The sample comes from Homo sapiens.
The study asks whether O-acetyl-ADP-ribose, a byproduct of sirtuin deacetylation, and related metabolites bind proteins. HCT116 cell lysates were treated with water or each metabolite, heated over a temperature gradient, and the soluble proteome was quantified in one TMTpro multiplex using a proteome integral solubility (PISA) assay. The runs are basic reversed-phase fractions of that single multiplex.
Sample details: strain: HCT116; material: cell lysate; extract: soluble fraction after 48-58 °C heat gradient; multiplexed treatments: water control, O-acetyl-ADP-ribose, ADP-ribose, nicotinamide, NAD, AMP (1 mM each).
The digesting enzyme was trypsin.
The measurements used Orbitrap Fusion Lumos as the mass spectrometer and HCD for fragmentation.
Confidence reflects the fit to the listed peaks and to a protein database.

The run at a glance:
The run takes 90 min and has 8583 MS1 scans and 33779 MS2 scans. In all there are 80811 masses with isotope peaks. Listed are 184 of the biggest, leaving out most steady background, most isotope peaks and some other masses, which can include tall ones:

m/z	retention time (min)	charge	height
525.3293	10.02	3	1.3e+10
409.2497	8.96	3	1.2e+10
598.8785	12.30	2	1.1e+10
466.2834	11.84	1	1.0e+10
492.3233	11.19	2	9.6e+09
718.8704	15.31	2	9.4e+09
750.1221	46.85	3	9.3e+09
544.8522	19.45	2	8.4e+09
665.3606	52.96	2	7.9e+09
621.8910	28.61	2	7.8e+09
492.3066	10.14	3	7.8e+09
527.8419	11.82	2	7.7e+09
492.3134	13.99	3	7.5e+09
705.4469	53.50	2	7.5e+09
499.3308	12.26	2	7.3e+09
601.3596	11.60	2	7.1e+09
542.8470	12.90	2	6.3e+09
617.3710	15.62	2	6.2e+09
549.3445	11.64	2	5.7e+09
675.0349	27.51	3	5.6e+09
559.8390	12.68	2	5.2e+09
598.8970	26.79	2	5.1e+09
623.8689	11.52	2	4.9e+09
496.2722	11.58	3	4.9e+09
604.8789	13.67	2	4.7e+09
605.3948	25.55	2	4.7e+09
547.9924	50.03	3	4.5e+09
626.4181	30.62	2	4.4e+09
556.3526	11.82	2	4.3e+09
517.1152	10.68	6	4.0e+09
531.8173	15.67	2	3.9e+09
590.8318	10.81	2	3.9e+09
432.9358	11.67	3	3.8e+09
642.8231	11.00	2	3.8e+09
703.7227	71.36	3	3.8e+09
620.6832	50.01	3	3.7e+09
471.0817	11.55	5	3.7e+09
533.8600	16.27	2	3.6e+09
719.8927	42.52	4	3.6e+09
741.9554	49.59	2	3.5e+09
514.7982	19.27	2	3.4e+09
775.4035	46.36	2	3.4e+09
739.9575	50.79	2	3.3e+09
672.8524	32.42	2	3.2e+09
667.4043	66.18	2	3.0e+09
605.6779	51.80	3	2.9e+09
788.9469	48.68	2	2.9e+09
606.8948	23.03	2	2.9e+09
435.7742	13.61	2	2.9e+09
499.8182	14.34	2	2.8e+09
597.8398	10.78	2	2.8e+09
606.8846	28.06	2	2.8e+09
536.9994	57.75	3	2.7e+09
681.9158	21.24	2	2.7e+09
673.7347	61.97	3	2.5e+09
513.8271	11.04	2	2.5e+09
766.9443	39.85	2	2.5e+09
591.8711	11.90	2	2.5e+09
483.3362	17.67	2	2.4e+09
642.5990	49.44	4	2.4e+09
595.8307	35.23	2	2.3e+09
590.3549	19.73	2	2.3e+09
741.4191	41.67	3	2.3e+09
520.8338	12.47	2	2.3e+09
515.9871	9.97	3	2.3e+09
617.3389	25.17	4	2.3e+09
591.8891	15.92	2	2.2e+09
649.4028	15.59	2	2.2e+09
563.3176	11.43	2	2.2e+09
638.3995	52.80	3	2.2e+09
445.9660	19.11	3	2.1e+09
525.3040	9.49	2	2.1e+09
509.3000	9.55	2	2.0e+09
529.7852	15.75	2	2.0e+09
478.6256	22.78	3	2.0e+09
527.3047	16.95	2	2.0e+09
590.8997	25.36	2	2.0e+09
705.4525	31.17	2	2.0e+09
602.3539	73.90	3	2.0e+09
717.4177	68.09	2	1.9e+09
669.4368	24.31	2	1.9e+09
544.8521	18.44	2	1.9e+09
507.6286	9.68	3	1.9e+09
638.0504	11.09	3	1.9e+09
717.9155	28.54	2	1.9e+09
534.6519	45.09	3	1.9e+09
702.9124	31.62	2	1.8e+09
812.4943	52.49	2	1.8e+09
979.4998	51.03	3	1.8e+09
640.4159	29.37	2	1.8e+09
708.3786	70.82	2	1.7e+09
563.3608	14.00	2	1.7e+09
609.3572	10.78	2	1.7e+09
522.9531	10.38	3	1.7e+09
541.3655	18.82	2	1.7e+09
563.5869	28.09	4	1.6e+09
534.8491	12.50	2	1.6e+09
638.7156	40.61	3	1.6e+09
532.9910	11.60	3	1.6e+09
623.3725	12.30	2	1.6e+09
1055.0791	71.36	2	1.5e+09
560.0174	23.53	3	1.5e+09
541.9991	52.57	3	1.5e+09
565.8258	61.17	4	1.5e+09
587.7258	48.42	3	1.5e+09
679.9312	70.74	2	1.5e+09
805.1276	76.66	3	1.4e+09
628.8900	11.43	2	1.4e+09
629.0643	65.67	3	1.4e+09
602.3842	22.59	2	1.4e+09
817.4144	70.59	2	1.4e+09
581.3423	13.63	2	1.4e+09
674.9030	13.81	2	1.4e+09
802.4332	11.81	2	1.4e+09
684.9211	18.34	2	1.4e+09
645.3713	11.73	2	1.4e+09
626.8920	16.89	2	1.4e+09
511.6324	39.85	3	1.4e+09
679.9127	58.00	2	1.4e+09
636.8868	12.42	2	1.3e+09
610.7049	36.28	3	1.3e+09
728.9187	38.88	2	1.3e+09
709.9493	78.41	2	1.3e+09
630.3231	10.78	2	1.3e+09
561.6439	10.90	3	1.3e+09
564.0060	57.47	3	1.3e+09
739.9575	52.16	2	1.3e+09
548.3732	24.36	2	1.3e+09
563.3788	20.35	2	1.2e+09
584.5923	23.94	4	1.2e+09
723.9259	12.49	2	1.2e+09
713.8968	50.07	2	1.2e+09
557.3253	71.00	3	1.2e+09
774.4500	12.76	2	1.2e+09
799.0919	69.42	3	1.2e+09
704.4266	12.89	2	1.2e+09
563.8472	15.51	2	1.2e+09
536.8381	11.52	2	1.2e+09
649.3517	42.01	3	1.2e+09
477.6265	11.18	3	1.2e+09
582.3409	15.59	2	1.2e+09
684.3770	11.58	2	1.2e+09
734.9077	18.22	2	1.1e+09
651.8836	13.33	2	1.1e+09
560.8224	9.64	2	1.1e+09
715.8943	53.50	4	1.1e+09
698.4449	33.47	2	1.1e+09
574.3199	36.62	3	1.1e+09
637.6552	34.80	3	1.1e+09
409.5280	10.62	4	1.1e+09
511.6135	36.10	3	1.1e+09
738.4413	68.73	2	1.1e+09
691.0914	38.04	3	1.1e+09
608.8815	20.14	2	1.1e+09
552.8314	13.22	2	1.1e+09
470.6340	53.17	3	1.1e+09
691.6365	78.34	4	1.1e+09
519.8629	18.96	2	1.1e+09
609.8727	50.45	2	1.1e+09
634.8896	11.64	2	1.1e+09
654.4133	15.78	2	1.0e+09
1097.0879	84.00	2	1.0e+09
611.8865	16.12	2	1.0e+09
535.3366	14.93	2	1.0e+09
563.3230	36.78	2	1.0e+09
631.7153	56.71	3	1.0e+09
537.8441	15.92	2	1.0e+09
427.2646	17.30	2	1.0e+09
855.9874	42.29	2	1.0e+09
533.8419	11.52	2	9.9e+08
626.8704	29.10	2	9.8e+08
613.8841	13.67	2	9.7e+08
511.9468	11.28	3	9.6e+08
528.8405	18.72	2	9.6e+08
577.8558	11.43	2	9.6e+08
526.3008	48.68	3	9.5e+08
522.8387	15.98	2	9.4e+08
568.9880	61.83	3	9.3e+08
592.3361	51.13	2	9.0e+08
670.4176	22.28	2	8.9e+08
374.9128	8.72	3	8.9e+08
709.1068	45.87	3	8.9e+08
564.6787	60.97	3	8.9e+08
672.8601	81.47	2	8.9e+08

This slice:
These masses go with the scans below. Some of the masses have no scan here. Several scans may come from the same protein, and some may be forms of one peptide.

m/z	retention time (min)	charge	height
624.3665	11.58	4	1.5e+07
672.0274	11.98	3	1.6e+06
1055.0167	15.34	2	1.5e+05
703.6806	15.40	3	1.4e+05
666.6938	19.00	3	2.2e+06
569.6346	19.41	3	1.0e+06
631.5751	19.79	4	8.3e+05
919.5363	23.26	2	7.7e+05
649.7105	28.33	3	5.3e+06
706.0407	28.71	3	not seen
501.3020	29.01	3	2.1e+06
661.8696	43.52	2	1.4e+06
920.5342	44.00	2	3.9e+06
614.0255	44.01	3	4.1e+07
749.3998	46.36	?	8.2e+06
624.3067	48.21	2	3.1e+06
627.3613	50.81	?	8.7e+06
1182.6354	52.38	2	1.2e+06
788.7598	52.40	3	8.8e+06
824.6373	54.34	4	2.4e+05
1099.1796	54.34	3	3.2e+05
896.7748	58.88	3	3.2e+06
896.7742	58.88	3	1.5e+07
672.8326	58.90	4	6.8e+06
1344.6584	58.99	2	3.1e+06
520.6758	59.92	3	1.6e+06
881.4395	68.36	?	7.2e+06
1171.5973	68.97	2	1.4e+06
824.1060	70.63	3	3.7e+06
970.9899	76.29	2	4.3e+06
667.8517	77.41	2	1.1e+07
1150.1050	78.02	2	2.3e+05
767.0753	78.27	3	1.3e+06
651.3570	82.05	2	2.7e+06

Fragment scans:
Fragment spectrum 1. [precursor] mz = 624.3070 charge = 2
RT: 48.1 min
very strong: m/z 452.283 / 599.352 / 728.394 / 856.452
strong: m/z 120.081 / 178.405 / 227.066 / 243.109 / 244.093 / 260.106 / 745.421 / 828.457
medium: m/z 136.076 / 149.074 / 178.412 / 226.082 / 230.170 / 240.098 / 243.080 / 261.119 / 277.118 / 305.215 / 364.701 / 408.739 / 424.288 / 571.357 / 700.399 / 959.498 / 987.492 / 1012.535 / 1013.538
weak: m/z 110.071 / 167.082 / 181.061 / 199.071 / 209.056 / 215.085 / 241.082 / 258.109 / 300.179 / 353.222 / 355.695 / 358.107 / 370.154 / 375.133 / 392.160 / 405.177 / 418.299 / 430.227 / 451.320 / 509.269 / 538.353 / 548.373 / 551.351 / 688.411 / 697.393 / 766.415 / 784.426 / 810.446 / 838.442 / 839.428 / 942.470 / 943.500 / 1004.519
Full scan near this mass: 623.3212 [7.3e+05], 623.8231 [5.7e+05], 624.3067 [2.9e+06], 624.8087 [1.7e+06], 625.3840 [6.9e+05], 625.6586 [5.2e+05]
Peak identities:
| m/z | ion |
|---|---|
| 261.12 | y2 +QN |
| 392.16 | y3 +M |
| 452.28 | b1 +(tmtpro)-F |
| 599.35 | b2 +F |
| 728.39 | b3 +E |
| 856.45 | b4 +Q |
| 987.49 | b5 +M |
| 243.11 | y2-H2O |
| 244.09 | y2-NH3 |
| 375.13 | y3-NH3 |
| 838.44 | b4-H2O |
| 839.43 | b4-NH3 |
| 424.29 | a1 |
| 571.36 | a2 |
| 700.40 | a3 |
| 828.46 | a4 |
| 959.50 | a5 |
| 240.10 | int. EQ-H2O |
| 258.11 | int. EQ |
| 260.11 | int. QM |
| 277.12 | int. FE |
| 405.18 | int. FEQ |
| 120.08 | immonium F |
| 305.22 | tag ion |
Hits:
* (tmtpro)-FFEQMQN, probability 95%

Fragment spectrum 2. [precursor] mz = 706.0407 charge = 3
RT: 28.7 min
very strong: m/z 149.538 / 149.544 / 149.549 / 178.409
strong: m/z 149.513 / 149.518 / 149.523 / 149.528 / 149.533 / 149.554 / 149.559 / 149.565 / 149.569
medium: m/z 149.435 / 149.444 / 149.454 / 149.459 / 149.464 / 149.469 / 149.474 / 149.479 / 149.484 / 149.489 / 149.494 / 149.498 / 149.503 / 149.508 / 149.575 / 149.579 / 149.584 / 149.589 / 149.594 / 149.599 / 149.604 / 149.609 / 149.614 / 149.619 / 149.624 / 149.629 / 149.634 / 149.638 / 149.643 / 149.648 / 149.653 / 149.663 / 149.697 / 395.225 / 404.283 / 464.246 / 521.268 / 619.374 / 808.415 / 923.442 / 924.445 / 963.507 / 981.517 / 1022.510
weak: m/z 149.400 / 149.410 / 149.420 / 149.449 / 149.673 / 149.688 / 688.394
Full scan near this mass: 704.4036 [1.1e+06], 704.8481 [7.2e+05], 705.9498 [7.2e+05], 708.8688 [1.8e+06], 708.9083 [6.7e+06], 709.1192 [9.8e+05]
Peak identities:
| m/z | ion |
|---|---|
| 521.27 | y5 |
| 808.42 | y8 +TSV |
| 923.44 | y9 +D |
| 1022.51 | y10 +V |
| 404.28 | b1 +(tmtpro)-V |
| 619.37 | b3 +SQ |
| 981.52 | b7 |
| 688.39 | b4-H2O |
| 963.51 | b7-H2O |
Hits:
* (tmtpro)-VSQSTSSLVDTSVSATSR, probability 90%

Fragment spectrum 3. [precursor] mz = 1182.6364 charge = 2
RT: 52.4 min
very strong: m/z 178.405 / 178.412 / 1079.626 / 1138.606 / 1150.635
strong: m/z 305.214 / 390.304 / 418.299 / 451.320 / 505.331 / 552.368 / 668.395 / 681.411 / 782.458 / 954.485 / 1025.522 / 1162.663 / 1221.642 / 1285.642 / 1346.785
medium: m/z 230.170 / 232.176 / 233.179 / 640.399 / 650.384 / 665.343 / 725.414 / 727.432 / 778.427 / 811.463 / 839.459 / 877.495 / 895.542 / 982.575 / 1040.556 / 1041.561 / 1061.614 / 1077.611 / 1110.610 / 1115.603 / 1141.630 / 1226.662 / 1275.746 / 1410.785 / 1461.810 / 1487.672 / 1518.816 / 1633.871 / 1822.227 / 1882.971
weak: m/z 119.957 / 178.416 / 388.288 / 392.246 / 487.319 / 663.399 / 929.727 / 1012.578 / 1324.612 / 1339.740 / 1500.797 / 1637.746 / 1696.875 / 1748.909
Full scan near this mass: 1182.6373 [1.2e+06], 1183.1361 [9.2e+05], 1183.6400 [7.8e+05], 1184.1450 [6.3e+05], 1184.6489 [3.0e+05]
Peak identities:
| m/z | ion |
|---|---|
| 451.32 | y1 +K(tmtpro) |
| 552.37 | y2 +T |
| 681.41 | y3 +E |
| 782.46 | y4 +T |
| 895.54 | y5 +L |
| 982.58 | y6 +S |
| 1079.63 | y7 +P |
| 1226.66 | y8 +M(ox) |
| 1339.74 | y9 +L |
| 1410.79 | y10 +A |
| 1696.88 | y13 +GND |
| 418.30 | b1 +(tmtpro)-I |
| 505.33 | b2 +S |
| 668.40 | b3 +Y |
| 725.41 | b4 +G |
| 839.46 | b5 +N |
| 954.49 | b6 +D |
| 1025.52 | b7 +A |
| 1138.61 | b8 +L |
| 1285.64 | b9 +M(ox) |
| 663.40 | y3-H2O |
| 1061.61 | y7-H2O |
| 1162.66 | y8-CH4SO |
| 1275.75 | y9-CH4SO |
| 1346.79 | y10-CH4SO |
| 1461.81 | y11-CH4SO |
| 1882.97 | y15-CH4SO |
| 487.32 | b2-H2O |
| 650.38 | b3-H2O |
| 1221.64 | b9-CH4SO |
| 1518.82 | b12-CH4SO |
| 1748.91 | b14-CH4SO |
| 390.30 | a1 |
| 640.40 | a3 |
| 811.46 | a5 |
| 1110.61 | a8 |
| 1150.64 | precursor-CH4SO(2+) |
| 305.21 | tag ion |
Hits:
* (tmtpro)-ISYGNDALM(ox)PSLTETK(tmtpro), probability 99%

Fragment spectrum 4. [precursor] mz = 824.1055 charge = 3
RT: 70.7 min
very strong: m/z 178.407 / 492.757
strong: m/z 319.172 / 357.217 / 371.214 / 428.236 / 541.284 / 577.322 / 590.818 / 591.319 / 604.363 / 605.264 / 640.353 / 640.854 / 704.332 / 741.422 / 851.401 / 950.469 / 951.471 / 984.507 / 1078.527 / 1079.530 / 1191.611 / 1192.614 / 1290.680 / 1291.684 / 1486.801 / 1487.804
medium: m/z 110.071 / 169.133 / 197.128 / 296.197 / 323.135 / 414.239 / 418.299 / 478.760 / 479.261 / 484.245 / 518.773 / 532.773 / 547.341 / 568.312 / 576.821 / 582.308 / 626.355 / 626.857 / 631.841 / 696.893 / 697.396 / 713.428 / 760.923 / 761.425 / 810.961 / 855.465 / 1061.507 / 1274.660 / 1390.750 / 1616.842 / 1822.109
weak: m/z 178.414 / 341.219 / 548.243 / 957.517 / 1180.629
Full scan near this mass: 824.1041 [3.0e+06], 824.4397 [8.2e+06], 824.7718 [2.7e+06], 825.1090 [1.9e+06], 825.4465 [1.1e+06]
Peak identities:
| m/z | ion |
|---|---|
| 319.17 | y3 +SGR |
| 548.24 | y5 +ND |
| 605.26 | y6 +G |
| 704.33 | y7 +V |
| 851.40 | y8 +F |
| 950.47 | y9 +V |
| 1078.53 | y10 +Q |
| 1191.61 | y11 +L |
| 1290.68 | y12 +V |
| 1486.80 | y14 +PV |
| 418.30 | b1 +(tmtpro)-L |
| 547.34 | b2 +E |
| 604.36 | b3 +G |
| 741.42 | b4 +H |
| 371.21 | b4(2+) |
| 855.47 | b5 +N |
| 428.24 | b5(2+) |
| 984.51 | b6 +E |
| 492.76 | b6(2+) |
| 541.28 | b7(2+) +P |
| 1180.63 | b8 +V |
| 590.82 | b8(2+) |
| 640.35 | b9(2+) +V |
| 696.89 | b10(2+) +L |
| 760.92 | b11(2+) +Q |
| 1061.51 | y10-NH3 |
| 484.25 | b6-NH3(2+) |
| 532.77 | b7-NH3(2+) |
| 582.31 | b8-NH3(2+) |
| 631.84 | b9-NH3(2+) |
| 713.43 | a4 |
| 169.13 | int. PV-CO |
| 197.13 | int. PV |
| 296.20 | int. PVV |
| 341.22 | int. VLQ |
| 110.07 | immonium H |
| 591.32 | b8(2+) iso1 |
| 640.85 | b9(2+) iso1 |
| 697.40 | b10(2+) iso1 |
| 951.47 | y9 iso1 |
| 1079.53 | y10 iso1 |
| 1192.61 | y11 iso1 |
Hits:
* (tmtpro)-LEGHNEPVVLQVFVGNDSGR, probability 99%

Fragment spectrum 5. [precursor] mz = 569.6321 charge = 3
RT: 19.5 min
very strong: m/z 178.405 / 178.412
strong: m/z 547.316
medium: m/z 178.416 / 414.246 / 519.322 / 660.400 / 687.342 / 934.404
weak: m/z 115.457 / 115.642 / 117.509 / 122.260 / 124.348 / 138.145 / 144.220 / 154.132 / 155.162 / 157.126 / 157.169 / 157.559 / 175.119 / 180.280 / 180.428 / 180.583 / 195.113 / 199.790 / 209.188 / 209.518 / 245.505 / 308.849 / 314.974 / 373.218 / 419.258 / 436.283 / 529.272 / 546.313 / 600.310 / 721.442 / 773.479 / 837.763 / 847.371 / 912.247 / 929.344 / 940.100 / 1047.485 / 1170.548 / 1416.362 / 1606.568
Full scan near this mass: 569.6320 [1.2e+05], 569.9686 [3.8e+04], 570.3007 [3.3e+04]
Peak identities:
| m/z | ion |
|---|---|
| 175.12 | y1 +R |
| 414.25 | y4 +GT(-h2o)V |
| 529.27 | y5 +D |
| 600.31 | y6 +A |
| 687.34 | y7 +S |
| 847.37 | y8 +C(cam) |
| 934.40 | y9 +S |
| 1047.49 | y10 +L |
| 419.26 | b1 +(tmtpro)-N |
| 547.32 | b2 +Q |
| 660.40 | b3 +L |
| 773.48 | b4 +L |
| 519.32 | a2 |
Hits:
* (tmtpro)-NQLLSC(cam)SADGT(-h2o)VR, probability 80%
* (tmtpro)-NQLLSC(cam)SAD(-h2o)GTVR, probability 5%
* another sequence or form, probability 15%
The peaks do not settle the modification site.

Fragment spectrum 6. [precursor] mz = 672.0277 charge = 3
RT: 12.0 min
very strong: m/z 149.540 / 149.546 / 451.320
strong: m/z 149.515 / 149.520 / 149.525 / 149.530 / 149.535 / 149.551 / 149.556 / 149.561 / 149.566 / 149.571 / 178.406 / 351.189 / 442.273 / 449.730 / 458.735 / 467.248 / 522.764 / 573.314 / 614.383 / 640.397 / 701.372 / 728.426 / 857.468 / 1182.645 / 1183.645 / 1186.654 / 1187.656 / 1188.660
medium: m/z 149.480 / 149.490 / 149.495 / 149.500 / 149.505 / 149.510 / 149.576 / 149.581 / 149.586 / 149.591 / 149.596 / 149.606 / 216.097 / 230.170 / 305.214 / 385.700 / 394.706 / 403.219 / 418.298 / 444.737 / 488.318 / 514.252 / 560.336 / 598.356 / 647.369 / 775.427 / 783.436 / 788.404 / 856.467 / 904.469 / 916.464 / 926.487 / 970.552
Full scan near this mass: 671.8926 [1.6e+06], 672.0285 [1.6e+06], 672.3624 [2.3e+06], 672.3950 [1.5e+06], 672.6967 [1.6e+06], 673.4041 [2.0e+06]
Peak identities:
| m/z | ion |
|---|---|
| 451.32 | y1 +K(tmtpro) |
| 614.38 | y2 +Y |
| 728.43 | y3 +N |
| 857.47 | y4 +E |
| 970.55 | y5 +L |
| 442.27 | b1 +(tmtpro)-H |
| 573.31 | b2 +M |
| 701.37 | b3 +Q |
| 351.19 | b3(2+) |
| 788.40 | b4 +S |
| 394.71 | b4(2+) |
| 916.46 | b5 +Q |
| 458.74 | b5(2+) |
| 522.76 | b6(2+) +Q |
| 385.70 | b4-H2O(2+) |
| 449.73 | b5-H2O(2+) |
| 514.25 | b6-NH3(2+) |
| 305.21 | tag ion |
Hits:
* (tmtpro)-HMQSQQLENYK(tmtpro), probability 99%

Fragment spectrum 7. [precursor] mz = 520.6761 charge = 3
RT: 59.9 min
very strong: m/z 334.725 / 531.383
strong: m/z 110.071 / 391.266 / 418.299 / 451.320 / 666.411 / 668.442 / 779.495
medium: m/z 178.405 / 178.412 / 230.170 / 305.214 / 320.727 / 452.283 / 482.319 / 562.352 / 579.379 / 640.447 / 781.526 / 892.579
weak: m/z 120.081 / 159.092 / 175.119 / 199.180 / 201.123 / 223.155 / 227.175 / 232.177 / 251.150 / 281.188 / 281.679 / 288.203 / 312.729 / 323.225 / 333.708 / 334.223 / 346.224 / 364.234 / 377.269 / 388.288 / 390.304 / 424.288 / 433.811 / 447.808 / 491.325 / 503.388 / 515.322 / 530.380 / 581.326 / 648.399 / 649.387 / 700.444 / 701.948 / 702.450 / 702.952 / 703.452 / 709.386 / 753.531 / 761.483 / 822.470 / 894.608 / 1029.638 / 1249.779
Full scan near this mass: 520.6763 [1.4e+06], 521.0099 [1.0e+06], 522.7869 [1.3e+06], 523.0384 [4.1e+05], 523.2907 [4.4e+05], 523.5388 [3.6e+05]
Peak identities:
| m/z | ion |
|---|---|
| 451.32 | y1 +K(tmtpro) |
| 579.38 | y2 +Q |
| 666.41 | y3 +S |
| 333.71 | y3(2+) |
| 779.50 | y4 +L |
| 892.58 | y5 +L |
| 1029.64 | y6 +H |
| 515.32 | y6(2+) |
| 418.30 | b1 +(tmtpro)-L |
| 531.38 | b2 +I |
| 668.44 | b3 +H |
| 334.73 | b3(2+) |
| 781.53 | b4 +L |
| 391.27 | b4(2+) |
| 894.61 | b5 +L |
| 447.81 | b5(2+) |
| 491.33 | b6(2+) +S |
| 562.35 | y2-NH3 |
| 281.68 | y2-NH3(2+) |
| 648.40 | y3-H2O |
| 649.39 | y3-NH3 |
| 761.48 | y4-H2O |
| 482.32 | b6-H2O(2+) |
| 390.30 | a1 |
| 503.39 | a2 |
| 640.45 | a3 |
| 753.53 | a4 |
| 199.18 | int. LL-CO |
| 201.12 | int. LS |
| 223.16 | int. IH-CO |
| 227.18 | int. LL |
| 251.15 | int. IH |
| 364.23 | int. IHL |
| 110.07 | immonium H |
| 305.21 | tag ion |
Hits:
* (tmtpro)-LIHLLSQK(tmtpro), probability 99%

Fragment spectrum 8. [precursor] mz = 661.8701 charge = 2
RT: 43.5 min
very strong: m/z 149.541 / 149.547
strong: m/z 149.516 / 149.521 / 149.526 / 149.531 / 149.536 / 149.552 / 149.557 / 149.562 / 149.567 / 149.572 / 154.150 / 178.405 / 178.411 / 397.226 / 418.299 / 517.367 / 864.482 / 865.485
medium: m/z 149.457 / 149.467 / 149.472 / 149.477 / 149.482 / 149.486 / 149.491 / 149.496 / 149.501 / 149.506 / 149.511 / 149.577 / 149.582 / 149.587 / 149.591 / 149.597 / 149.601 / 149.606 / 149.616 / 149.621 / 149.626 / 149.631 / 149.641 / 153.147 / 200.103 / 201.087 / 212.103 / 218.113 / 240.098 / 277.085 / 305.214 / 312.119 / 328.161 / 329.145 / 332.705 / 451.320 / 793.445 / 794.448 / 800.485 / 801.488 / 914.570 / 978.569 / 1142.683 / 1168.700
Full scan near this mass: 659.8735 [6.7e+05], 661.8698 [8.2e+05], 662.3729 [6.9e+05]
Peak identities:
| m/z | ion |
|---|---|
| 218.11 | y2 +QA |
| 418.30 | b1 +(tmtpro)-I |
| 517.37 | b2 +V |
| 793.45 | b4 +M(ox)E |
| 864.48 | b5 +A |
| 200.10 | y2-H2O |
| 201.09 | y2-NH3 |
| 328.16 | y3-H2O |
| 329.15 | y3-NH3 |
| 800.49 | b5-CH4SO |
| 305.21 | tag ion |
Hits:
* (tmtpro)-IVM(ox)EAIQQA, probability 85%
* another sequence or form, probability 15%

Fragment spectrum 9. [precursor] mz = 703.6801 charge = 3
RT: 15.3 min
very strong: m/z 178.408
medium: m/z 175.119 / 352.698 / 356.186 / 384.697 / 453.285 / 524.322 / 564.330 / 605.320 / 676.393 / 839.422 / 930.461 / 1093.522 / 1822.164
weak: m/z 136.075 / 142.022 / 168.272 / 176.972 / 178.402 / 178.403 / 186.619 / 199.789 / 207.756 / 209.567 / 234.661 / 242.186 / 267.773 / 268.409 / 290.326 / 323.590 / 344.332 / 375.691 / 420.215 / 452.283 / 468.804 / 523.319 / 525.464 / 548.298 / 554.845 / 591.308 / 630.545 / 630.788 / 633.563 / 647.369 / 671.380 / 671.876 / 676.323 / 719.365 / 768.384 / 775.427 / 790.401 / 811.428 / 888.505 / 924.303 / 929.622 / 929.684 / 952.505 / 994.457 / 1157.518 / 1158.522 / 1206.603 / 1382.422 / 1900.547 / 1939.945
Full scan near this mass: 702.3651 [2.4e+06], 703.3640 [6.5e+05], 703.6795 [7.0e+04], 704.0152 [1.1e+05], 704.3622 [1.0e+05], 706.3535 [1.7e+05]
Peak identities:
| m/z | ion |
|---|---|
| 175.12 | y1 +R |
| 591.31 | y5 |
| 719.37 | y6 +Q |
| 790.40 | y7 +A |
| 994.46 | y9 +GM(ox) |
| 1157.52 | y10 +Y |
| 564.33 | b3 +(tmtpro)-TTG |
| 768.38 | b5 +M(ox)G |
| 839.42 | b6 +A |
| 952.51 | b7 +I |
| 930.46 | y9-CH4SO |
| 1093.52 | y10-CH4SO |
| 1206.60 | y11-CH4SO |
| 647.37 | b4-CH4SO |
| 775.43 | b6-CH4SO |
| 888.51 | b7-CH4SO |
| 811.43 | a6 |
| 136.08 | immonium Y |
| 1158.52 | y10 iso1 |
Hits:
* (tmtpro)-TTGM(ox)GAIYGM(ox)AQTTVDR, probability 99%

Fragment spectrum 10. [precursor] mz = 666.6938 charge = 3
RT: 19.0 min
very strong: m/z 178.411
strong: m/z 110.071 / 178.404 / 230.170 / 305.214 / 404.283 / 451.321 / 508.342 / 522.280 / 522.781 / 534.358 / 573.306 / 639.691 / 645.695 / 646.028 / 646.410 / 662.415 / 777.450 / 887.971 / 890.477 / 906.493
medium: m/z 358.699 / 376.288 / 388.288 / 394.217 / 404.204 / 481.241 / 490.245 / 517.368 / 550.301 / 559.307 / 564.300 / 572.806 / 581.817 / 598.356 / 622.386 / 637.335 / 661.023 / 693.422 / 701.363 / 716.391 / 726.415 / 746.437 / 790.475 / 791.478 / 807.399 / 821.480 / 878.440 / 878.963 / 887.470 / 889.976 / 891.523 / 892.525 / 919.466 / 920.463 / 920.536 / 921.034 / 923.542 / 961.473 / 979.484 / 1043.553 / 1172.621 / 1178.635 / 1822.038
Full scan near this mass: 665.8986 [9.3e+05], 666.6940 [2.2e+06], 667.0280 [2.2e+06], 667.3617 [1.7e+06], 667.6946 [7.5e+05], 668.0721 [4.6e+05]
Peak identities:
| m/z | ion |
|---|---|
| 451.32 | y1 +K(tmtpro) |
| 598.36 | y2 +M(ox) |
| 726.42 | y3 +Q |
| 404.28 | b1 +(tmtpro)-V |
| 517.37 | b2 +L |
| 646.41 | b3 +E |
| 777.45 | b4 +M |
| 906.49 | b5 +E |
| 1043.55 | b6 +H |
| 522.28 | b6(2+) |
| 572.81 | b7(2+) +T |
| 534.36 | y2-CH4SO |
| 662.42 | y3-CH4SO |
| 790.48 | y4-CH4SO |
| 891.52 | y5-CH4SO |
| 376.29 | a1 |
| 661.02 | precursor-NH3(3+) |
| 110.07 | immonium H |
| 305.21 | tag ion |
| 522.78 | b6(2+) iso1 |
| 573.31 | b7(2+) iso1 |
Hits:
* (tmtpro)-VLEMEHTQQM(ox)K(tmtpro), probability 99%

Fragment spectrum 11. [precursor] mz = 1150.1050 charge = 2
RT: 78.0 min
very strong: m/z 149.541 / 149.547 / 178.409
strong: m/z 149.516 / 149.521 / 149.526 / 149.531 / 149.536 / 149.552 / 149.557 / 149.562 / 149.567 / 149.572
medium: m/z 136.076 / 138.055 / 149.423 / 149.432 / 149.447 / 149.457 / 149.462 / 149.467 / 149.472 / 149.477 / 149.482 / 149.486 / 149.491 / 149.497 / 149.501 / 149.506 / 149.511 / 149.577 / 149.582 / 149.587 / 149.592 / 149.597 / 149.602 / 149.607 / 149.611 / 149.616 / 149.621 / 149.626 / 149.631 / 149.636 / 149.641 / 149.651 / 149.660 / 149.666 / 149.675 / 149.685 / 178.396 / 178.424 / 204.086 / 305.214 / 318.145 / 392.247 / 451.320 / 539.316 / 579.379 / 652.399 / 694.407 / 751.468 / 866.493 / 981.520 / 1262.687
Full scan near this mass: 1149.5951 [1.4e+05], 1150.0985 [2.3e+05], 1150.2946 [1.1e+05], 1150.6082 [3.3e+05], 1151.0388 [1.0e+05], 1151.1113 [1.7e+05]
Peak identities:
| m/z | ion |
|---|---|
| 451.32 | y1 +K(tmtpro) |
| 579.38 | y2 +Q |
| 694.41 | y3 +D |
| 392.25 | b1 +(tmtpro)-S |
| 539.32 | b2 +F |
| 652.40 | b3 +L |
| 751.47 | b4 +V |
| 866.49 | b5 +D |
| 981.52 | b6 +D |
| 136.08 | immonium Y |
| 305.21 | tag ion |
Hits:
* (tmtpro)-SFLVDDYTFNVDQK(tmtpro), probability 85%
* another sequence or form, probability 15%

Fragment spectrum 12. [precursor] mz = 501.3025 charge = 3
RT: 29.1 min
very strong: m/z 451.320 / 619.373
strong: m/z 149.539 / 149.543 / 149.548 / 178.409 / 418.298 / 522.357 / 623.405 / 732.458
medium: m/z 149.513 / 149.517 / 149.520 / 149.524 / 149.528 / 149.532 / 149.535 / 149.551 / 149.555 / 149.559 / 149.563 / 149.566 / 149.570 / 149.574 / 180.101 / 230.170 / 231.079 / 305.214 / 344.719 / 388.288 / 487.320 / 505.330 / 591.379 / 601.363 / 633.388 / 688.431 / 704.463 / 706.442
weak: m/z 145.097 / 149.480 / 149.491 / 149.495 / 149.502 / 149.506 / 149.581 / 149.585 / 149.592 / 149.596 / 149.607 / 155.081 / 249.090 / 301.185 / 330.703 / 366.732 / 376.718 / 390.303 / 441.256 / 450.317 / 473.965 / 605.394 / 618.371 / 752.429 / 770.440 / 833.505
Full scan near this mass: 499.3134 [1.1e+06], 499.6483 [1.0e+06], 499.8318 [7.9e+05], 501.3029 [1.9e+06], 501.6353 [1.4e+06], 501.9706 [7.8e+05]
Peak identities:
| m/z | ion |
|---|---|
| 451.32 | y1 +K(tmtpro) |
| 522.36 | y2 +A |
| 623.41 | y3 +T |
| 770.44 | y4 +M(ox) |
| 418.30 | b1 +(tmtpro)-L |
| 505.33 | b2 +S |
| 619.37 | b3 +N |
| 732.46 | b4 +L |
| 605.39 | y3-H2O |
| 706.44 | y4-CH4SO |
| 752.43 | y4-H2O |
| 376.72 | y4-H2O(2+) |
| 487.32 | b2-H2O |
| 601.36 | b3-H2O |
| 390.30 | a1 |
| 591.38 | a3 |
| 704.46 | a4 |
| 231.08 | int. M(ox)T-H2O |
| 249.09 | int. M(ox)T |
| 305.21 | tag ion |
Hits:
* (tmtpro)-LSNLM(ox)TAK(tmtpro), probability 99%

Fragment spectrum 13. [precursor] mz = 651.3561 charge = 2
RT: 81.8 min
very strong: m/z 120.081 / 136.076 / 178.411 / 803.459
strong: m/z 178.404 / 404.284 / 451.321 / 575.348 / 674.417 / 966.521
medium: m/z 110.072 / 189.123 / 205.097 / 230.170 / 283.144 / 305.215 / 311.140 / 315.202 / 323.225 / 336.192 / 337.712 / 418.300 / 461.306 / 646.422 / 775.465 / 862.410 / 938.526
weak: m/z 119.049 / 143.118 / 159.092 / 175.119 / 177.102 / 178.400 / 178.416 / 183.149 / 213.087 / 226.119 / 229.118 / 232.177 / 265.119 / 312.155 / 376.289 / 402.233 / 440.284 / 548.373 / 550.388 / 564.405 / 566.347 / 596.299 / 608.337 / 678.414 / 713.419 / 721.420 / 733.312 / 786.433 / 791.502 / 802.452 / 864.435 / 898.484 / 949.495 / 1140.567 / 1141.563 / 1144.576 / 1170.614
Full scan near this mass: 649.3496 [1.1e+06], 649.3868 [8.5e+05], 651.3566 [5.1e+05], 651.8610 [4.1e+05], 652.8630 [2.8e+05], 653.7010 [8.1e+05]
Peak identities:
| m/z | ion |
|---|---|
| 189.12 | y2 +GL |
| 336.19 | y3 +F |
| 404.28 | b1 +(tmtpro)-V |
| 461.31 | b2 +G |
| 575.35 | b3 +N |
| 674.42 | b4 +V |
| 803.46 | b5 +E |
| 966.52 | b6 +Y |
| 1170.61 | b8 +FG |
| 786.43 | b5-NH3 |
| 949.50 | b6-NH3 |
| 376.29 | a1 |
| 646.42 | a4 |
| 775.47 | a5 |
| 938.53 | a6 |
| 177.10 | int. FG-CO |
| 205.10 | int. FG |
| 229.12 | int. VE |
| 283.14 | int. YF-CO |
| 311.14 | int. YF |
| 120.08 | immonium F |
| 136.08 | immonium Y |
| 305.22 | tag ion |
Hits:
* (tmtpro)-VGNVEYFGL, probability 99%

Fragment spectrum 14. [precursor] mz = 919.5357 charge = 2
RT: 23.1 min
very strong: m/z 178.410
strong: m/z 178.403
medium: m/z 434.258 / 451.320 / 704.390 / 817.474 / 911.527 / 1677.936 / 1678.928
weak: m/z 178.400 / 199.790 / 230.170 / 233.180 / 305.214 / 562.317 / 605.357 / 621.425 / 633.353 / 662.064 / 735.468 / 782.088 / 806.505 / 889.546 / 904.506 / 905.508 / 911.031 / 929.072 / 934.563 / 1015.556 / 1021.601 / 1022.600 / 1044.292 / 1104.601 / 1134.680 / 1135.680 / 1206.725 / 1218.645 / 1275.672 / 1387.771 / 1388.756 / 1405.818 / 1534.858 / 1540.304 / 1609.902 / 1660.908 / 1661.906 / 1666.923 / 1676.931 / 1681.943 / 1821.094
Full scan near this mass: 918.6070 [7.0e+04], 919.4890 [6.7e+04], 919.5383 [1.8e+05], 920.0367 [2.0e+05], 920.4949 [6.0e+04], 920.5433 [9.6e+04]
Peak identities:
| m/z | ion |
|---|---|
| 451.32 | y1 +K(tmtpro) |
| 621.43 | y3 +GI |
| 735.47 | y4 +N |
| 806.51 | y5 +A |
| 934.56 | y6 +Q |
| 1021.60 | y7 +S |
| 1134.68 | y8 +L |
| 434.26 | b1 +(tmtpro)-E |
| 562.32 | b2 +Q |
| 633.35 | b3 +A |
| 704.39 | b4 +A |
| 817.47 | b5 +L |
| 904.51 | b6 +S |
| 605.36 | a3 |
| 305.21 | tag ion |
| 1135.68 | y8 iso1 |
Hits:
* (tmtpro)-EQAALSQANGIK(tmtpro), probability 99%

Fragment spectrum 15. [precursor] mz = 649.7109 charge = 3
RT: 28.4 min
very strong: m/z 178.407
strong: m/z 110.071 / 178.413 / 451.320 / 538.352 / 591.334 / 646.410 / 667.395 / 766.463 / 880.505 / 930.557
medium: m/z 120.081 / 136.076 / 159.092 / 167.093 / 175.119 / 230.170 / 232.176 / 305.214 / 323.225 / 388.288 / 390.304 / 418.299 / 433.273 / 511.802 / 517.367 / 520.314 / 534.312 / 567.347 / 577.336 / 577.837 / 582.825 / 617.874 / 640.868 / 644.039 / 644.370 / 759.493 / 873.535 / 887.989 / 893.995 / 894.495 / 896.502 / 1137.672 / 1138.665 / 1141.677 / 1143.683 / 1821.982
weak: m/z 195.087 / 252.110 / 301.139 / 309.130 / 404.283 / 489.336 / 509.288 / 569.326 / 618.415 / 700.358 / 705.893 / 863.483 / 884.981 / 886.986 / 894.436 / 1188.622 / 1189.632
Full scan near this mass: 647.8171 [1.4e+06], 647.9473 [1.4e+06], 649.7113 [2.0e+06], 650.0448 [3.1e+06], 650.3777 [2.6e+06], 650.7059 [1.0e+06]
Peak identities:
| m/z | ion |
|---|---|
| 451.32 | y1 +K(tmtpro) |
| 538.35 | y2 +S |
| 667.40 | y3 +E |
| 766.46 | y4 +V |
| 880.51 | y5 +N |
| 509.29 | y6(2+) +H |
| 1188.62 | y8 +NG |
| 418.30 | b1 +(tmtpro)-L |
| 517.37 | b2 +V |
| 646.41 | b3 +E |
| 759.49 | b4 +I |
| 873.54 | b5 +N |
| 930.56 | b6 +G |
| 534.31 | b7(2+) +H |
| 591.33 | b8(2+) +N |
| 640.87 | b9(2+) +V |
| 863.48 | y5-NH3 |
| 582.83 | b8-NH3(2+) |
| 390.30 | a1 |
| 618.42 | a3 |
| 644.04 | precursor-NH3(3+) |
| 167.09 | int. GH-CO |
| 195.09 | int. GH |
| 252.11 | int. HN |
| 309.13 | int. NGH |
| 110.07 | immonium H |
| 305.21 | tag ion |
| 644.37 | precursor-NH3(3+) iso1 |
| 1189.63 | y8 iso1 |
Hits:
* (tmtpro)-LVEINGHNVESK(tmtpro), probability 99%

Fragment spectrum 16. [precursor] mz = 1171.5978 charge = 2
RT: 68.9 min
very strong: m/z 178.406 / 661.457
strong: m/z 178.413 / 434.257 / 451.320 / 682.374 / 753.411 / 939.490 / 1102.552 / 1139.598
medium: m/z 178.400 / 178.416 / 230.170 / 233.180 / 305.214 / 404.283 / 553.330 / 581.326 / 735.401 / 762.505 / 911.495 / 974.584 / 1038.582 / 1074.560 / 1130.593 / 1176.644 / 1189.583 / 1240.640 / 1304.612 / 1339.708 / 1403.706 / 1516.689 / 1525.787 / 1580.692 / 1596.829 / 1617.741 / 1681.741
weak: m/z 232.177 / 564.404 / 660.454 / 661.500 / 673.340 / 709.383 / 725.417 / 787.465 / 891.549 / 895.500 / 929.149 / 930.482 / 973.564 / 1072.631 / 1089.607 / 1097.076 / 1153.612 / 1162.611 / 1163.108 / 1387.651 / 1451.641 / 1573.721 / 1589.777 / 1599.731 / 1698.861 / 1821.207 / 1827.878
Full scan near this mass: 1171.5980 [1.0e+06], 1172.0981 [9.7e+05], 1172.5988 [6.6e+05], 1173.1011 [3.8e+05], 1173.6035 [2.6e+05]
Peak identities:
| m/z | ion |
|---|---|
| 451.32 | y1 +K(tmtpro) |
| 564.40 | y2 +L |
| 661.46 | y3 +P |
| 762.51 | y4 +T |
| 891.55 | y5 +E |
| 1038.58 | y6 +M(ox) |
| 1153.61 | y7 +D |
| 1240.64 | y8 +S |
| 1403.71 | y9 +Y |
| 1589.78 | y10 +W |
| 434.26 | b1 +(tmtpro)-E |
| 581.33 | b2 +F |
| 682.37 | b3 +T |
| 753.41 | b4 +A |
| 939.49 | b5 +W |
| 1102.55 | b6 +Y |
| 1189.58 | b7 +S |
| 1304.61 | b8 +D |
| 1451.64 | b9 +M(ox) |
| 1580.69 | b10 +E |
| 1681.74 | b11 +T |
| 974.58 | y6-CH4SO |
| 1089.61 | y7-CH4SO |
| 1176.64 | y8-CH4SO |
| 1339.71 | y9-CH4SO |
| 1525.79 | y10-CH4SO |
| 1596.83 | y11-CH4SO |
| 735.40 | b4-H2O |
| 1387.65 | b9-CH4SO |
| 1516.69 | b10-CH4SO |
| 1617.74 | b11-CH4SO |
| 1827.88 | b13-CH4SO |
| 553.33 | a2 |
| 725.42 | a4 |
| 911.50 | a5 |
| 1074.56 | a6 |
| 1139.60 | precursor-CH4SO(2+) |
| 305.21 | tag ion |
Hits:
* (tmtpro)-EFTAWYSDM(ox)ETPLK(tmtpro), probability 99%

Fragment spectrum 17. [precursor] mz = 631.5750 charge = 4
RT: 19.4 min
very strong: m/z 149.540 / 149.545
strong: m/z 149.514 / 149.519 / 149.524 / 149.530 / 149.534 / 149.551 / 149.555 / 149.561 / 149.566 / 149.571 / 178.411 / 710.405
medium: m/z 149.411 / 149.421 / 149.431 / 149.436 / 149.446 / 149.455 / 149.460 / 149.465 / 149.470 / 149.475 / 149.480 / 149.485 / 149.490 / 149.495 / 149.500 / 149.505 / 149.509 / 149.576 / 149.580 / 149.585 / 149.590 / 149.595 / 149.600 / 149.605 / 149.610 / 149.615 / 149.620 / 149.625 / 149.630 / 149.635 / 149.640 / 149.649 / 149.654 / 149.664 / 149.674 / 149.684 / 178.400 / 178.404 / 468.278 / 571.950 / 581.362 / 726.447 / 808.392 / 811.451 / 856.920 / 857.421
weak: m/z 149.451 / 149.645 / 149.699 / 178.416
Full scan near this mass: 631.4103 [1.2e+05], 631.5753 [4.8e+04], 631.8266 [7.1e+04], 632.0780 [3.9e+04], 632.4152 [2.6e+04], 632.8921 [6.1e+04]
Peak identities:
| m/z | ion |
|---|---|
| 726.45 | y3 +FQK(tmtpro) |
| 808.39 | y11(2+) |
| 856.92 | y12(2+) +P |
| 468.28 | b1 +(tmtpro)-Y |
| 581.36 | b2 +L |
| 710.41 | b3 +E |
| 811.45 | b4 +T |
| 857.42 | y12(2+) iso1 |
Hits:
* (tmtpro)-YLETPGDENEHAHFQK(tmtpro), probability 90%

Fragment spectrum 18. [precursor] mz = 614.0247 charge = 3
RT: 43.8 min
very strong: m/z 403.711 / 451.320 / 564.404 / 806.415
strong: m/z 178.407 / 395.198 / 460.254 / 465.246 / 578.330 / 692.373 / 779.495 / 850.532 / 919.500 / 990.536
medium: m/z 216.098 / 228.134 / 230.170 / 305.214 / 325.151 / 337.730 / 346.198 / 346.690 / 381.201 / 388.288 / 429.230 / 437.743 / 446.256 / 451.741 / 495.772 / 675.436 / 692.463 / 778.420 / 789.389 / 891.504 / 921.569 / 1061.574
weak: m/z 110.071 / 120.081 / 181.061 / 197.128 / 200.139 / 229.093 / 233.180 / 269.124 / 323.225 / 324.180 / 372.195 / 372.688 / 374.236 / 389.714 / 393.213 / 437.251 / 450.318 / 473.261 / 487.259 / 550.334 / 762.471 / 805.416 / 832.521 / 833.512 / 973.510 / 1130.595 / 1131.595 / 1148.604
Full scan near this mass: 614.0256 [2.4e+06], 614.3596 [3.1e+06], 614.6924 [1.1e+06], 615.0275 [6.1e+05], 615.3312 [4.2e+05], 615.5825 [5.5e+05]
Peak identities:
| m/z | ion |
|---|---|
| 451.32 | y1 +K(tmtpro) |
| 564.40 | y2 +L |
| 692.46 | y3 +Q |
| 779.50 | y4 +S |
| 850.53 | y5 +A |
| 921.57 | y6 +A |
| 465.25 | b1 +(tmtpro)-C(cam) |
| 578.33 | b2 +L |
| 692.37 | b3 +N |
| 806.42 | b4 +N |
| 919.50 | b5 +L |
| 990.54 | b6 +A |
| 1061.57 | b7 +A |
| 1148.60 | b8 +S |
| 675.44 | y3-NH3 |
| 762.47 | y4-NH3 |
| 832.52 | y5-H2O |
| 833.51 | y5-NH3 |
| 789.39 | b4-NH3 |
| 973.51 | b6-NH3 |
| 1130.60 | b8-H2O |
| 437.25 | a1 |
| 550.33 | a2 |
| 778.42 | a4 |
| 891.50 | a5 |
| 200.14 | int. LN-CO |
| 216.10 | int. SQ |
| 228.13 | int. LN |
| 229.09 | int. NN |
| 305.21 | tag ion |
Hits:
* (tmtpro)-C(cam)LNNLAASQLK(tmtpro), probability 99%

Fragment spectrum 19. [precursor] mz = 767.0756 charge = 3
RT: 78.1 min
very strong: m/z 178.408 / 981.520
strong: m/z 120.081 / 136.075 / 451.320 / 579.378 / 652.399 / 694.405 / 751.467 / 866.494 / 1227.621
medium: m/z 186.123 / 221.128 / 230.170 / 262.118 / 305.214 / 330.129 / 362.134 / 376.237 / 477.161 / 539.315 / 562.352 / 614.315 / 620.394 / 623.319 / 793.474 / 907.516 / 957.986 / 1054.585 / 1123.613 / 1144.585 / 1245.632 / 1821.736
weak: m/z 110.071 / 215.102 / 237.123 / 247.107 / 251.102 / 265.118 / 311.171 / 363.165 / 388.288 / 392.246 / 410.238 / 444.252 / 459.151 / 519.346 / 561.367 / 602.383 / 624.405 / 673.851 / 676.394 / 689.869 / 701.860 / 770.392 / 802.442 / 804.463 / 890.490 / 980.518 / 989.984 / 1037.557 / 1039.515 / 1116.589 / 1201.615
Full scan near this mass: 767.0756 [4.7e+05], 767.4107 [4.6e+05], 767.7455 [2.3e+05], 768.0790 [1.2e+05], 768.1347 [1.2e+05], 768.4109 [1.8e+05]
Same neutral mass as scan 11, in a different charge state and at about the same time. The peaks in common include that scan's b2, b3, b4, b5, b6, y1, y2 and y3.
Peak identities:
| m/z | ion |
|---|---|
| 451.32 | y1 +K(tmtpro) |
| 579.38 | y2 +Q |
| 694.41 | y3 +D |
| 793.47 | y4 +V |
| 907.52 | y5 +N |
| 1054.59 | y6 +F |
| 392.25 | b1 +(tmtpro)-S |
| 539.32 | b2 +F |
| 652.40 | b3 +L |
| 751.47 | b4 +V |
| 866.49 | b5 +D |
| 981.52 | b6 +D |
| 1144.59 | b7 +Y |
| 1245.63 | b8 +T |
| 561.37 | y2-H2O |
| 562.35 | y2-NH3 |
| 676.39 | y3-H2O |
| 890.49 | y5-NH3 |
| 1037.56 | y6-NH3 |
| 1227.62 | b8-H2O |
| 624.41 | a3 |
| 1116.59 | a7 |
| 215.10 | int. VD |
| 237.12 | int. YT-CO |
| 247.11 | int. YT-H2O |
| 262.12 | int. FN |
| 265.12 | int. YT |
| 330.13 | int. VDD |
| 363.17 | int. TFN |
| 120.08 | immonium F |
| 136.08 | immonium Y |
| 305.21 | tag ion |
Hits:
* (tmtpro)-SFLVDDYTFNVDQK(tmtpro), probability 99%

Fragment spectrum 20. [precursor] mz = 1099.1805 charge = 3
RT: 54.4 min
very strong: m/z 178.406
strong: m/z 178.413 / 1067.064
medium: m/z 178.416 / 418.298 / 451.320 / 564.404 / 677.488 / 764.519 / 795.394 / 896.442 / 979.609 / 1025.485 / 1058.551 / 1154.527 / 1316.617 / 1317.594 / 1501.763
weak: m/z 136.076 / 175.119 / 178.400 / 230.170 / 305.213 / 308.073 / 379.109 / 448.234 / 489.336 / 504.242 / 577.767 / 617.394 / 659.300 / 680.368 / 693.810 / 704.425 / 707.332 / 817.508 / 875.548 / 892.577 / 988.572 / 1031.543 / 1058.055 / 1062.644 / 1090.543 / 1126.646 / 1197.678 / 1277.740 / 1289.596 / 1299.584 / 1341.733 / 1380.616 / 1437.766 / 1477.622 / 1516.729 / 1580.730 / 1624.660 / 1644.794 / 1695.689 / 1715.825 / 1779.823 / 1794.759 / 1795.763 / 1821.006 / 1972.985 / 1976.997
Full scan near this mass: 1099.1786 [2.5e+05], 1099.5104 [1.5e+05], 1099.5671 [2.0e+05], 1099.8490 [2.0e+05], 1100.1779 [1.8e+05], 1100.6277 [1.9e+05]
Peak identities:
| m/z | ion |
|---|---|
| 451.32 | y1 +K(tmtpro) |
| 564.40 | y2 +L |
| 677.49 | y3 +L |
| 764.52 | y4 +S |
| 892.58 | y5 +Q |
| 979.61 | y6 +S |
| 1126.65 | y7 +M(ox) |
| 1197.68 | y8 +A |
| 1341.73 | y10 +GS |
| 1501.76 | y11 +C(cam) |
| 680.37 | b3 +(tmtpro)-NNF |
| 795.39 | b4 +D |
| 896.44 | b5 +T |
| 1025.49 | b6 +E |
| 1154.53 | b7 +E |
| 1317.59 | b8 +Y |
| 1477.62 | b9 +C(cam) |
| 1624.66 | b10 +M(ox) |
| 1695.69 | b11 +A |
| 1794.76 | b12 +V |
| 875.55 | y5-NH3 |
| 1062.64 | y7-CH4SO |
| 1277.74 | y10-CH4SO |
| 1437.77 | y11-CH4SO |
| 1299.58 | b8-H2O |
| 1289.60 | a8 |
| 379.11 | int. C(cam)M(ox)A |
| 136.08 | immonium Y |
| 305.21 | tag ion |
| 1795.76 | b12 iso1 |
Hits:
* (tmtpro)-NNFDTEEYC(cam)M(ox)AVC(cam)GSAM(ox)SQSLLK(tmtpro), probability 99%

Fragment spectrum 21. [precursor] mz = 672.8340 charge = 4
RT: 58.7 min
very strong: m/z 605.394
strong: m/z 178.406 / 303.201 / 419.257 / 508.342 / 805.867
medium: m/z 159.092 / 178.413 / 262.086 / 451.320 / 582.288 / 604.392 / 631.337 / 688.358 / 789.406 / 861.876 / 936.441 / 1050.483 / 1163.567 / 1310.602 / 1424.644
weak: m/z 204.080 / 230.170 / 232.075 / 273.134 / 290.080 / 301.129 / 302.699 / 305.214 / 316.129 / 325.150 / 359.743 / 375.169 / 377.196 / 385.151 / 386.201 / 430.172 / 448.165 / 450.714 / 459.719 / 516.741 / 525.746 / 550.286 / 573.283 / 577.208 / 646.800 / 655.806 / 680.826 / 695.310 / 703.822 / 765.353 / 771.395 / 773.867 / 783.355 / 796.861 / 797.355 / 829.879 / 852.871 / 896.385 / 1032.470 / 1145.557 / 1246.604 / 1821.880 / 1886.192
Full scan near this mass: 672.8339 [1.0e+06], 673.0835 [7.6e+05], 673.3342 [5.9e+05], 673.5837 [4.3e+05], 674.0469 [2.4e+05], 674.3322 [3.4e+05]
Peak identities:
| m/z | ion |
|---|---|
| 451.32 | y1 +K(tmtpro) |
| 508.34 | y2 +G |
| 605.39 | y3 +P |
| 303.20 | y3(2+) |
| 359.74 | y4(2+) +I |
| 419.26 | b1 +(tmtpro)-N |
| 631.34 | b3 +PD |
| 688.36 | b4 +G |
| 789.41 | b5 +T |
| 936.44 | b6 +M(ox) |
| 1050.48 | b7 +N |
| 1163.57 | b8 +L |
| 1310.60 | b9 +M(ox) |
| 1424.64 | b10 +N |
| 771.40 | b5-H2O |
| 1032.47 | b7-H2O |
| 1145.56 | b8-H2O |
| 1246.60 | b9-CH4SO |
| 204.08 | int. C(cam)A-CO |
| 232.08 | int. C(cam)A |
| 262.09 | int. M(ox)N |
| 273.13 | int. NW-CO |
| 290.08 | int. EC(cam) |
| 301.13 | int. NW |
| 316.13 | int. WE |
| 375.17 | int. M(ox)NL |
| 430.17 | int. NWE |
| 448.17 | int. M(ox)NW |
| 577.21 | int. M(ox)NWE |
| 159.09 | immonium W |
| 305.21 | tag ion |
Hits:
* (tmtpro)-NPDGTM(ox)NLM(ox)NWEC(cam)AIPGK(tmtpro), probability 99%

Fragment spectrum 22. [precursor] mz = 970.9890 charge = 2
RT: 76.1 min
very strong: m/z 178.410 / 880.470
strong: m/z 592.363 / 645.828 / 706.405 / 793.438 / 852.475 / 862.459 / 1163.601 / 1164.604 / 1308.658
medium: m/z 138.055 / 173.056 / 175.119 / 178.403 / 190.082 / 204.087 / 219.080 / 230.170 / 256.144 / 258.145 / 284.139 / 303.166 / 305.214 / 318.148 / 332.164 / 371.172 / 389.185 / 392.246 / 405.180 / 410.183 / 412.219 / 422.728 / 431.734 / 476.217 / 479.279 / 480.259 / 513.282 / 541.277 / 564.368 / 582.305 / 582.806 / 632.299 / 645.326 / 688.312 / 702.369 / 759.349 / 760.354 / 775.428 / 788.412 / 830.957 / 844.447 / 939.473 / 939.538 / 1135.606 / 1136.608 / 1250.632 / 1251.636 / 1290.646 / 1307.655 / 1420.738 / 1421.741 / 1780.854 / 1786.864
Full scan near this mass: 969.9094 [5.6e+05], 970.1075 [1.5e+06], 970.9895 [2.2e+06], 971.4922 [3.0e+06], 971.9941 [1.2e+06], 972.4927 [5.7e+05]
Peak identities:
| m/z | ion |
|---|---|
| 190.08 | y2 +GN |
| 303.17 | y3 +L |
| 392.25 | b1 +(tmtpro)-S |
| 479.28 | b2 +S |
| 592.36 | b3 +L |
| 706.41 | b4 +N |
| 793.44 | b5 +S |
| 880.47 | b6 +S |
| 1163.60 | b8 +PW |
| 1250.63 | b9 +S |
| 1307.66 | b10 +G |
| 1420.74 | b11 +L |
| 173.06 | y2-NH3 |
| 775.43 | b5-H2O |
| 862.46 | b6-H2O |
| 564.37 | a3 |
| 852.48 | a6 |
| 1135.61 | a8 |
| 219.08 | int. M(ox)A |
| 256.14 | int. PW-CO |
| 258.15 | int. SGL |
| 284.14 | int. PW |
| 318.15 | int. GLM(ox) |
| 332.16 | int. LM(ox)A |
| 371.17 | int. SPW |
| 389.19 | int. GLM(ox)A |
| 405.18 | int. SGLM(ox) |
| 541.28 | int. PWSGL |
| 688.31 | int. PWSGLM(ox) |
| 305.21 | tag ion |
| 1136.61 | a8 iso1 |
| 1164.60 | b8 iso1 |
| 1251.64 | b9 iso1 |
| 1308.66 | b10 iso1 |
Hits:
* (tmtpro)-SSLNSSPWSGLM(ox)ALGN, probability 99%

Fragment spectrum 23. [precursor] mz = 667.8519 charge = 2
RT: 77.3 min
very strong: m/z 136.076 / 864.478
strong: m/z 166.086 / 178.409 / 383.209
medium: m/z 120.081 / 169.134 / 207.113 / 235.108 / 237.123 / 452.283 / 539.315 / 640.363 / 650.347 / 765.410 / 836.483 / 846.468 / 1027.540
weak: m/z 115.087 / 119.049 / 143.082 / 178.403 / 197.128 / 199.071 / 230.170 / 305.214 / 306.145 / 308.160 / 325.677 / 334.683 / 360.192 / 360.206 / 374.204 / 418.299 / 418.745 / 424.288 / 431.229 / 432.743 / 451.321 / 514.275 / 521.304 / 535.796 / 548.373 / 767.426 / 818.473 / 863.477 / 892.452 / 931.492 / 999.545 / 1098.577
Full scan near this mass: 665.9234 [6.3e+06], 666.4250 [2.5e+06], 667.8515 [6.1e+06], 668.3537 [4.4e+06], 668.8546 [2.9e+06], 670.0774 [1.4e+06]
Peak identities:
| m/z | ion |
|---|---|
| 166.09 | y1 +F |
| 237.12 | y2 +A |
| 308.16 | y3 +A |
| 452.28 | b1 +(tmtpro)-F |
| 539.32 | b2 +S |
| 765.41 | b4 +EP |
| 864.48 | b5 +V |
| 1027.54 | b6 +Y |
| 1098.58 | b7 +A |
| 521.30 | b2-H2O |
| 650.35 | b3-H2O |
| 846.47 | b5-H2O |
| 424.29 | a1 |
| 640.36 | a3 |
| 836.48 | a5 |
| 999.55 | a6 |
| 115.09 | int. AA-CO |
| 143.08 | int. AA |
| 169.13 | int. PV-CO |
| 197.13 | int. PV |
| 207.11 | int. YA-CO |
| 235.11 | int. YA |
| 306.15 | int. YAA |
| 360.19 | int. PVY |
| 431.23 | int. PVYA |
| 120.08 | immonium F |
| 136.08 | immonium Y |
| 305.21 | tag ion |
Hits:
* (tmtpro)-FSEPVYAAF, probability 99%

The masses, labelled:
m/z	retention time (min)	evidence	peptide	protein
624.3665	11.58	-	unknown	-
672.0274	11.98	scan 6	(tmtpro)-HMQSQQLENYK(tmtpro)	DTNBP1
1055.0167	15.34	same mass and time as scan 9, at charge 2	(tmtpro)-TTGM(ox)GAIYGM(ox)AQTTVDR	SGPL1
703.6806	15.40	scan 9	(tmtpro)-TTGM(ox)GAIYGM(ox)AQTTVDR	SGPL1
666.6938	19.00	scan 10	(tmtpro)-VLEMEHTQQM(ox)K(tmtpro)	DTNBP1
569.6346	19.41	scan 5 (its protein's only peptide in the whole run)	(tmtpro)-NQLLSC(cam)SADGT(-h2o)VR (site uncertain)	STRN3 (rests on one peptide)
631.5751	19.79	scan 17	(tmtpro)-YLETPGDENEHAHFQK(tmtpro)	APP
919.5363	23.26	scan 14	(tmtpro)-EQAALSQANGIK(tmtpro)	TRIM16L (or a close relative)
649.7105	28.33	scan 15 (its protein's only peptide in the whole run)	(tmtpro)-LVEINGHNVESK(tmtpro)	MYO18A (rests on one peptide)
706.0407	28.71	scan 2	(tmtpro)-VSQSTSSLVDTSVSATSR	PNPLA6
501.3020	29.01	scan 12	(tmtpro)-LSNLM(ox)TAK(tmtpro)	SGPL1
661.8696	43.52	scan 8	(tmtpro)-IVM(ox)EAIQQA	PNPT1
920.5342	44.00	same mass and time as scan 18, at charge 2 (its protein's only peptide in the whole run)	(tmtpro)-C(cam)LNNLAASQLK(tmtpro)	FKBP8 (rests on one peptide)
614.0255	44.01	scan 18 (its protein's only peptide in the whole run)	(tmtpro)-C(cam)LNNLAASQLK(tmtpro)	FKBP8 (rests on one peptide)
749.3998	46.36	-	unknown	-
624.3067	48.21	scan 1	(tmtpro)-FFEQMQN	APP
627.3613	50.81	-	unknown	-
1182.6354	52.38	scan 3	(tmtpro)-ISYGNDALM(ox)PSLTETK(tmtpro)	APP
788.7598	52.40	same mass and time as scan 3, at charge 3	(tmtpro)-ISYGNDALM(ox)PSLTETK(tmtpro)	APP
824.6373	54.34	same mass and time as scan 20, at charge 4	(tmtpro)-NNFDTEEYC(cam)M(ox)AVC(cam)GSAM(ox)SQSLLK(tmtpro)	APP
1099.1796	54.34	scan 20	(tmtpro)-NNFDTEEYC(cam)M(ox)AVC(cam)GSAM(ox)SQSLLK(tmtpro)	APP
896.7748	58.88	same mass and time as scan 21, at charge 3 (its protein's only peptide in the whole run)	(tmtpro)-NPDGTM(ox)NLM(ox)NWEC(cam)AIPGK(tmtpro)	UBE2I (rests on one peptide)
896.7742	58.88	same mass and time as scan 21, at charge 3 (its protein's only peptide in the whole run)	(tmtpro)-NPDGTM(ox)NLM(ox)NWEC(cam)AIPGK(tmtpro)	UBE2I (rests on one peptide)
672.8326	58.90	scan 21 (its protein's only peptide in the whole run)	(tmtpro)-NPDGTM(ox)NLM(ox)NWEC(cam)AIPGK(tmtpro)	UBE2I (rests on one peptide)
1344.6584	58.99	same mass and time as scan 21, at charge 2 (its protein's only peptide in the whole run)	(tmtpro)-NPDGTM(ox)NLM(ox)NWEC(cam)AIPGK(tmtpro)	UBE2I (rests on one peptide)
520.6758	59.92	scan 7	(tmtpro)-LIHLLSQK(tmtpro)	PNPLA6
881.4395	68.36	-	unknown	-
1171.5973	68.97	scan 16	(tmtpro)-EFTAWYSDM(ox)ETPLK(tmtpro)	TRIM16L (or a close relative)
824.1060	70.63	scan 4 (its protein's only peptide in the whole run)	(tmtpro)-LEGHNEPVVLQVFVGNDSGR	NFAT5 (rests on one peptide)
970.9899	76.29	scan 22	(tmtpro)-SSLNSSPWSGLM(ox)ALGN	STT3B
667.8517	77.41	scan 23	(tmtpro)-FSEPVYAAF	TRIM16L (or a close relative)
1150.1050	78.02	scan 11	(tmtpro)-SFLVDDYTFNVDQK(tmtpro)	NELFB
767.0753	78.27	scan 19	(tmtpro)-SFLVDDYTFNVDQK(tmtpro)	NELFB
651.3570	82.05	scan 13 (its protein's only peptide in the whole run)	(tmtpro)-VGNVEYFGL	ATP1B1 (rests on one peptide)

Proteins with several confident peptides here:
- Scans 1, 3, 17 and 20: 4 peptides of Amyloid-beta precursor protein (APP, P05067). These scans cover residues 329-351, 378-393, 586-601 and 764-770 of its 770 residues.
- Scans 2 and 7: 2 peptides of Patatin-like phospholipase domain-containing protein 6 (PNPLA6, Q8IY17). These scans cover residues 115-132 and 742-749 of its 1375 residues.
- Scans 6 and 10: 2 peptides of Dysbindin (DTNBP1, Q96EV8). These scans cover residues 149-159 and 181-191 of its 351 residues.
- Scans 9 and 12: 2 peptides of Sphingosine-1-phosphate lyase 1 (SGPL1, O95470). These scans cover residues 463-470 and 519-535 of its 568 residues.
- Scans 14, 16 and 23: 3 peptides of Tripartite motif-containing protein 16-like protein (TRIM16L, Q309B1). These scans cover residues 25-36, 259-272 and 310-318 of its 348 residues. Each could also come from a close relative.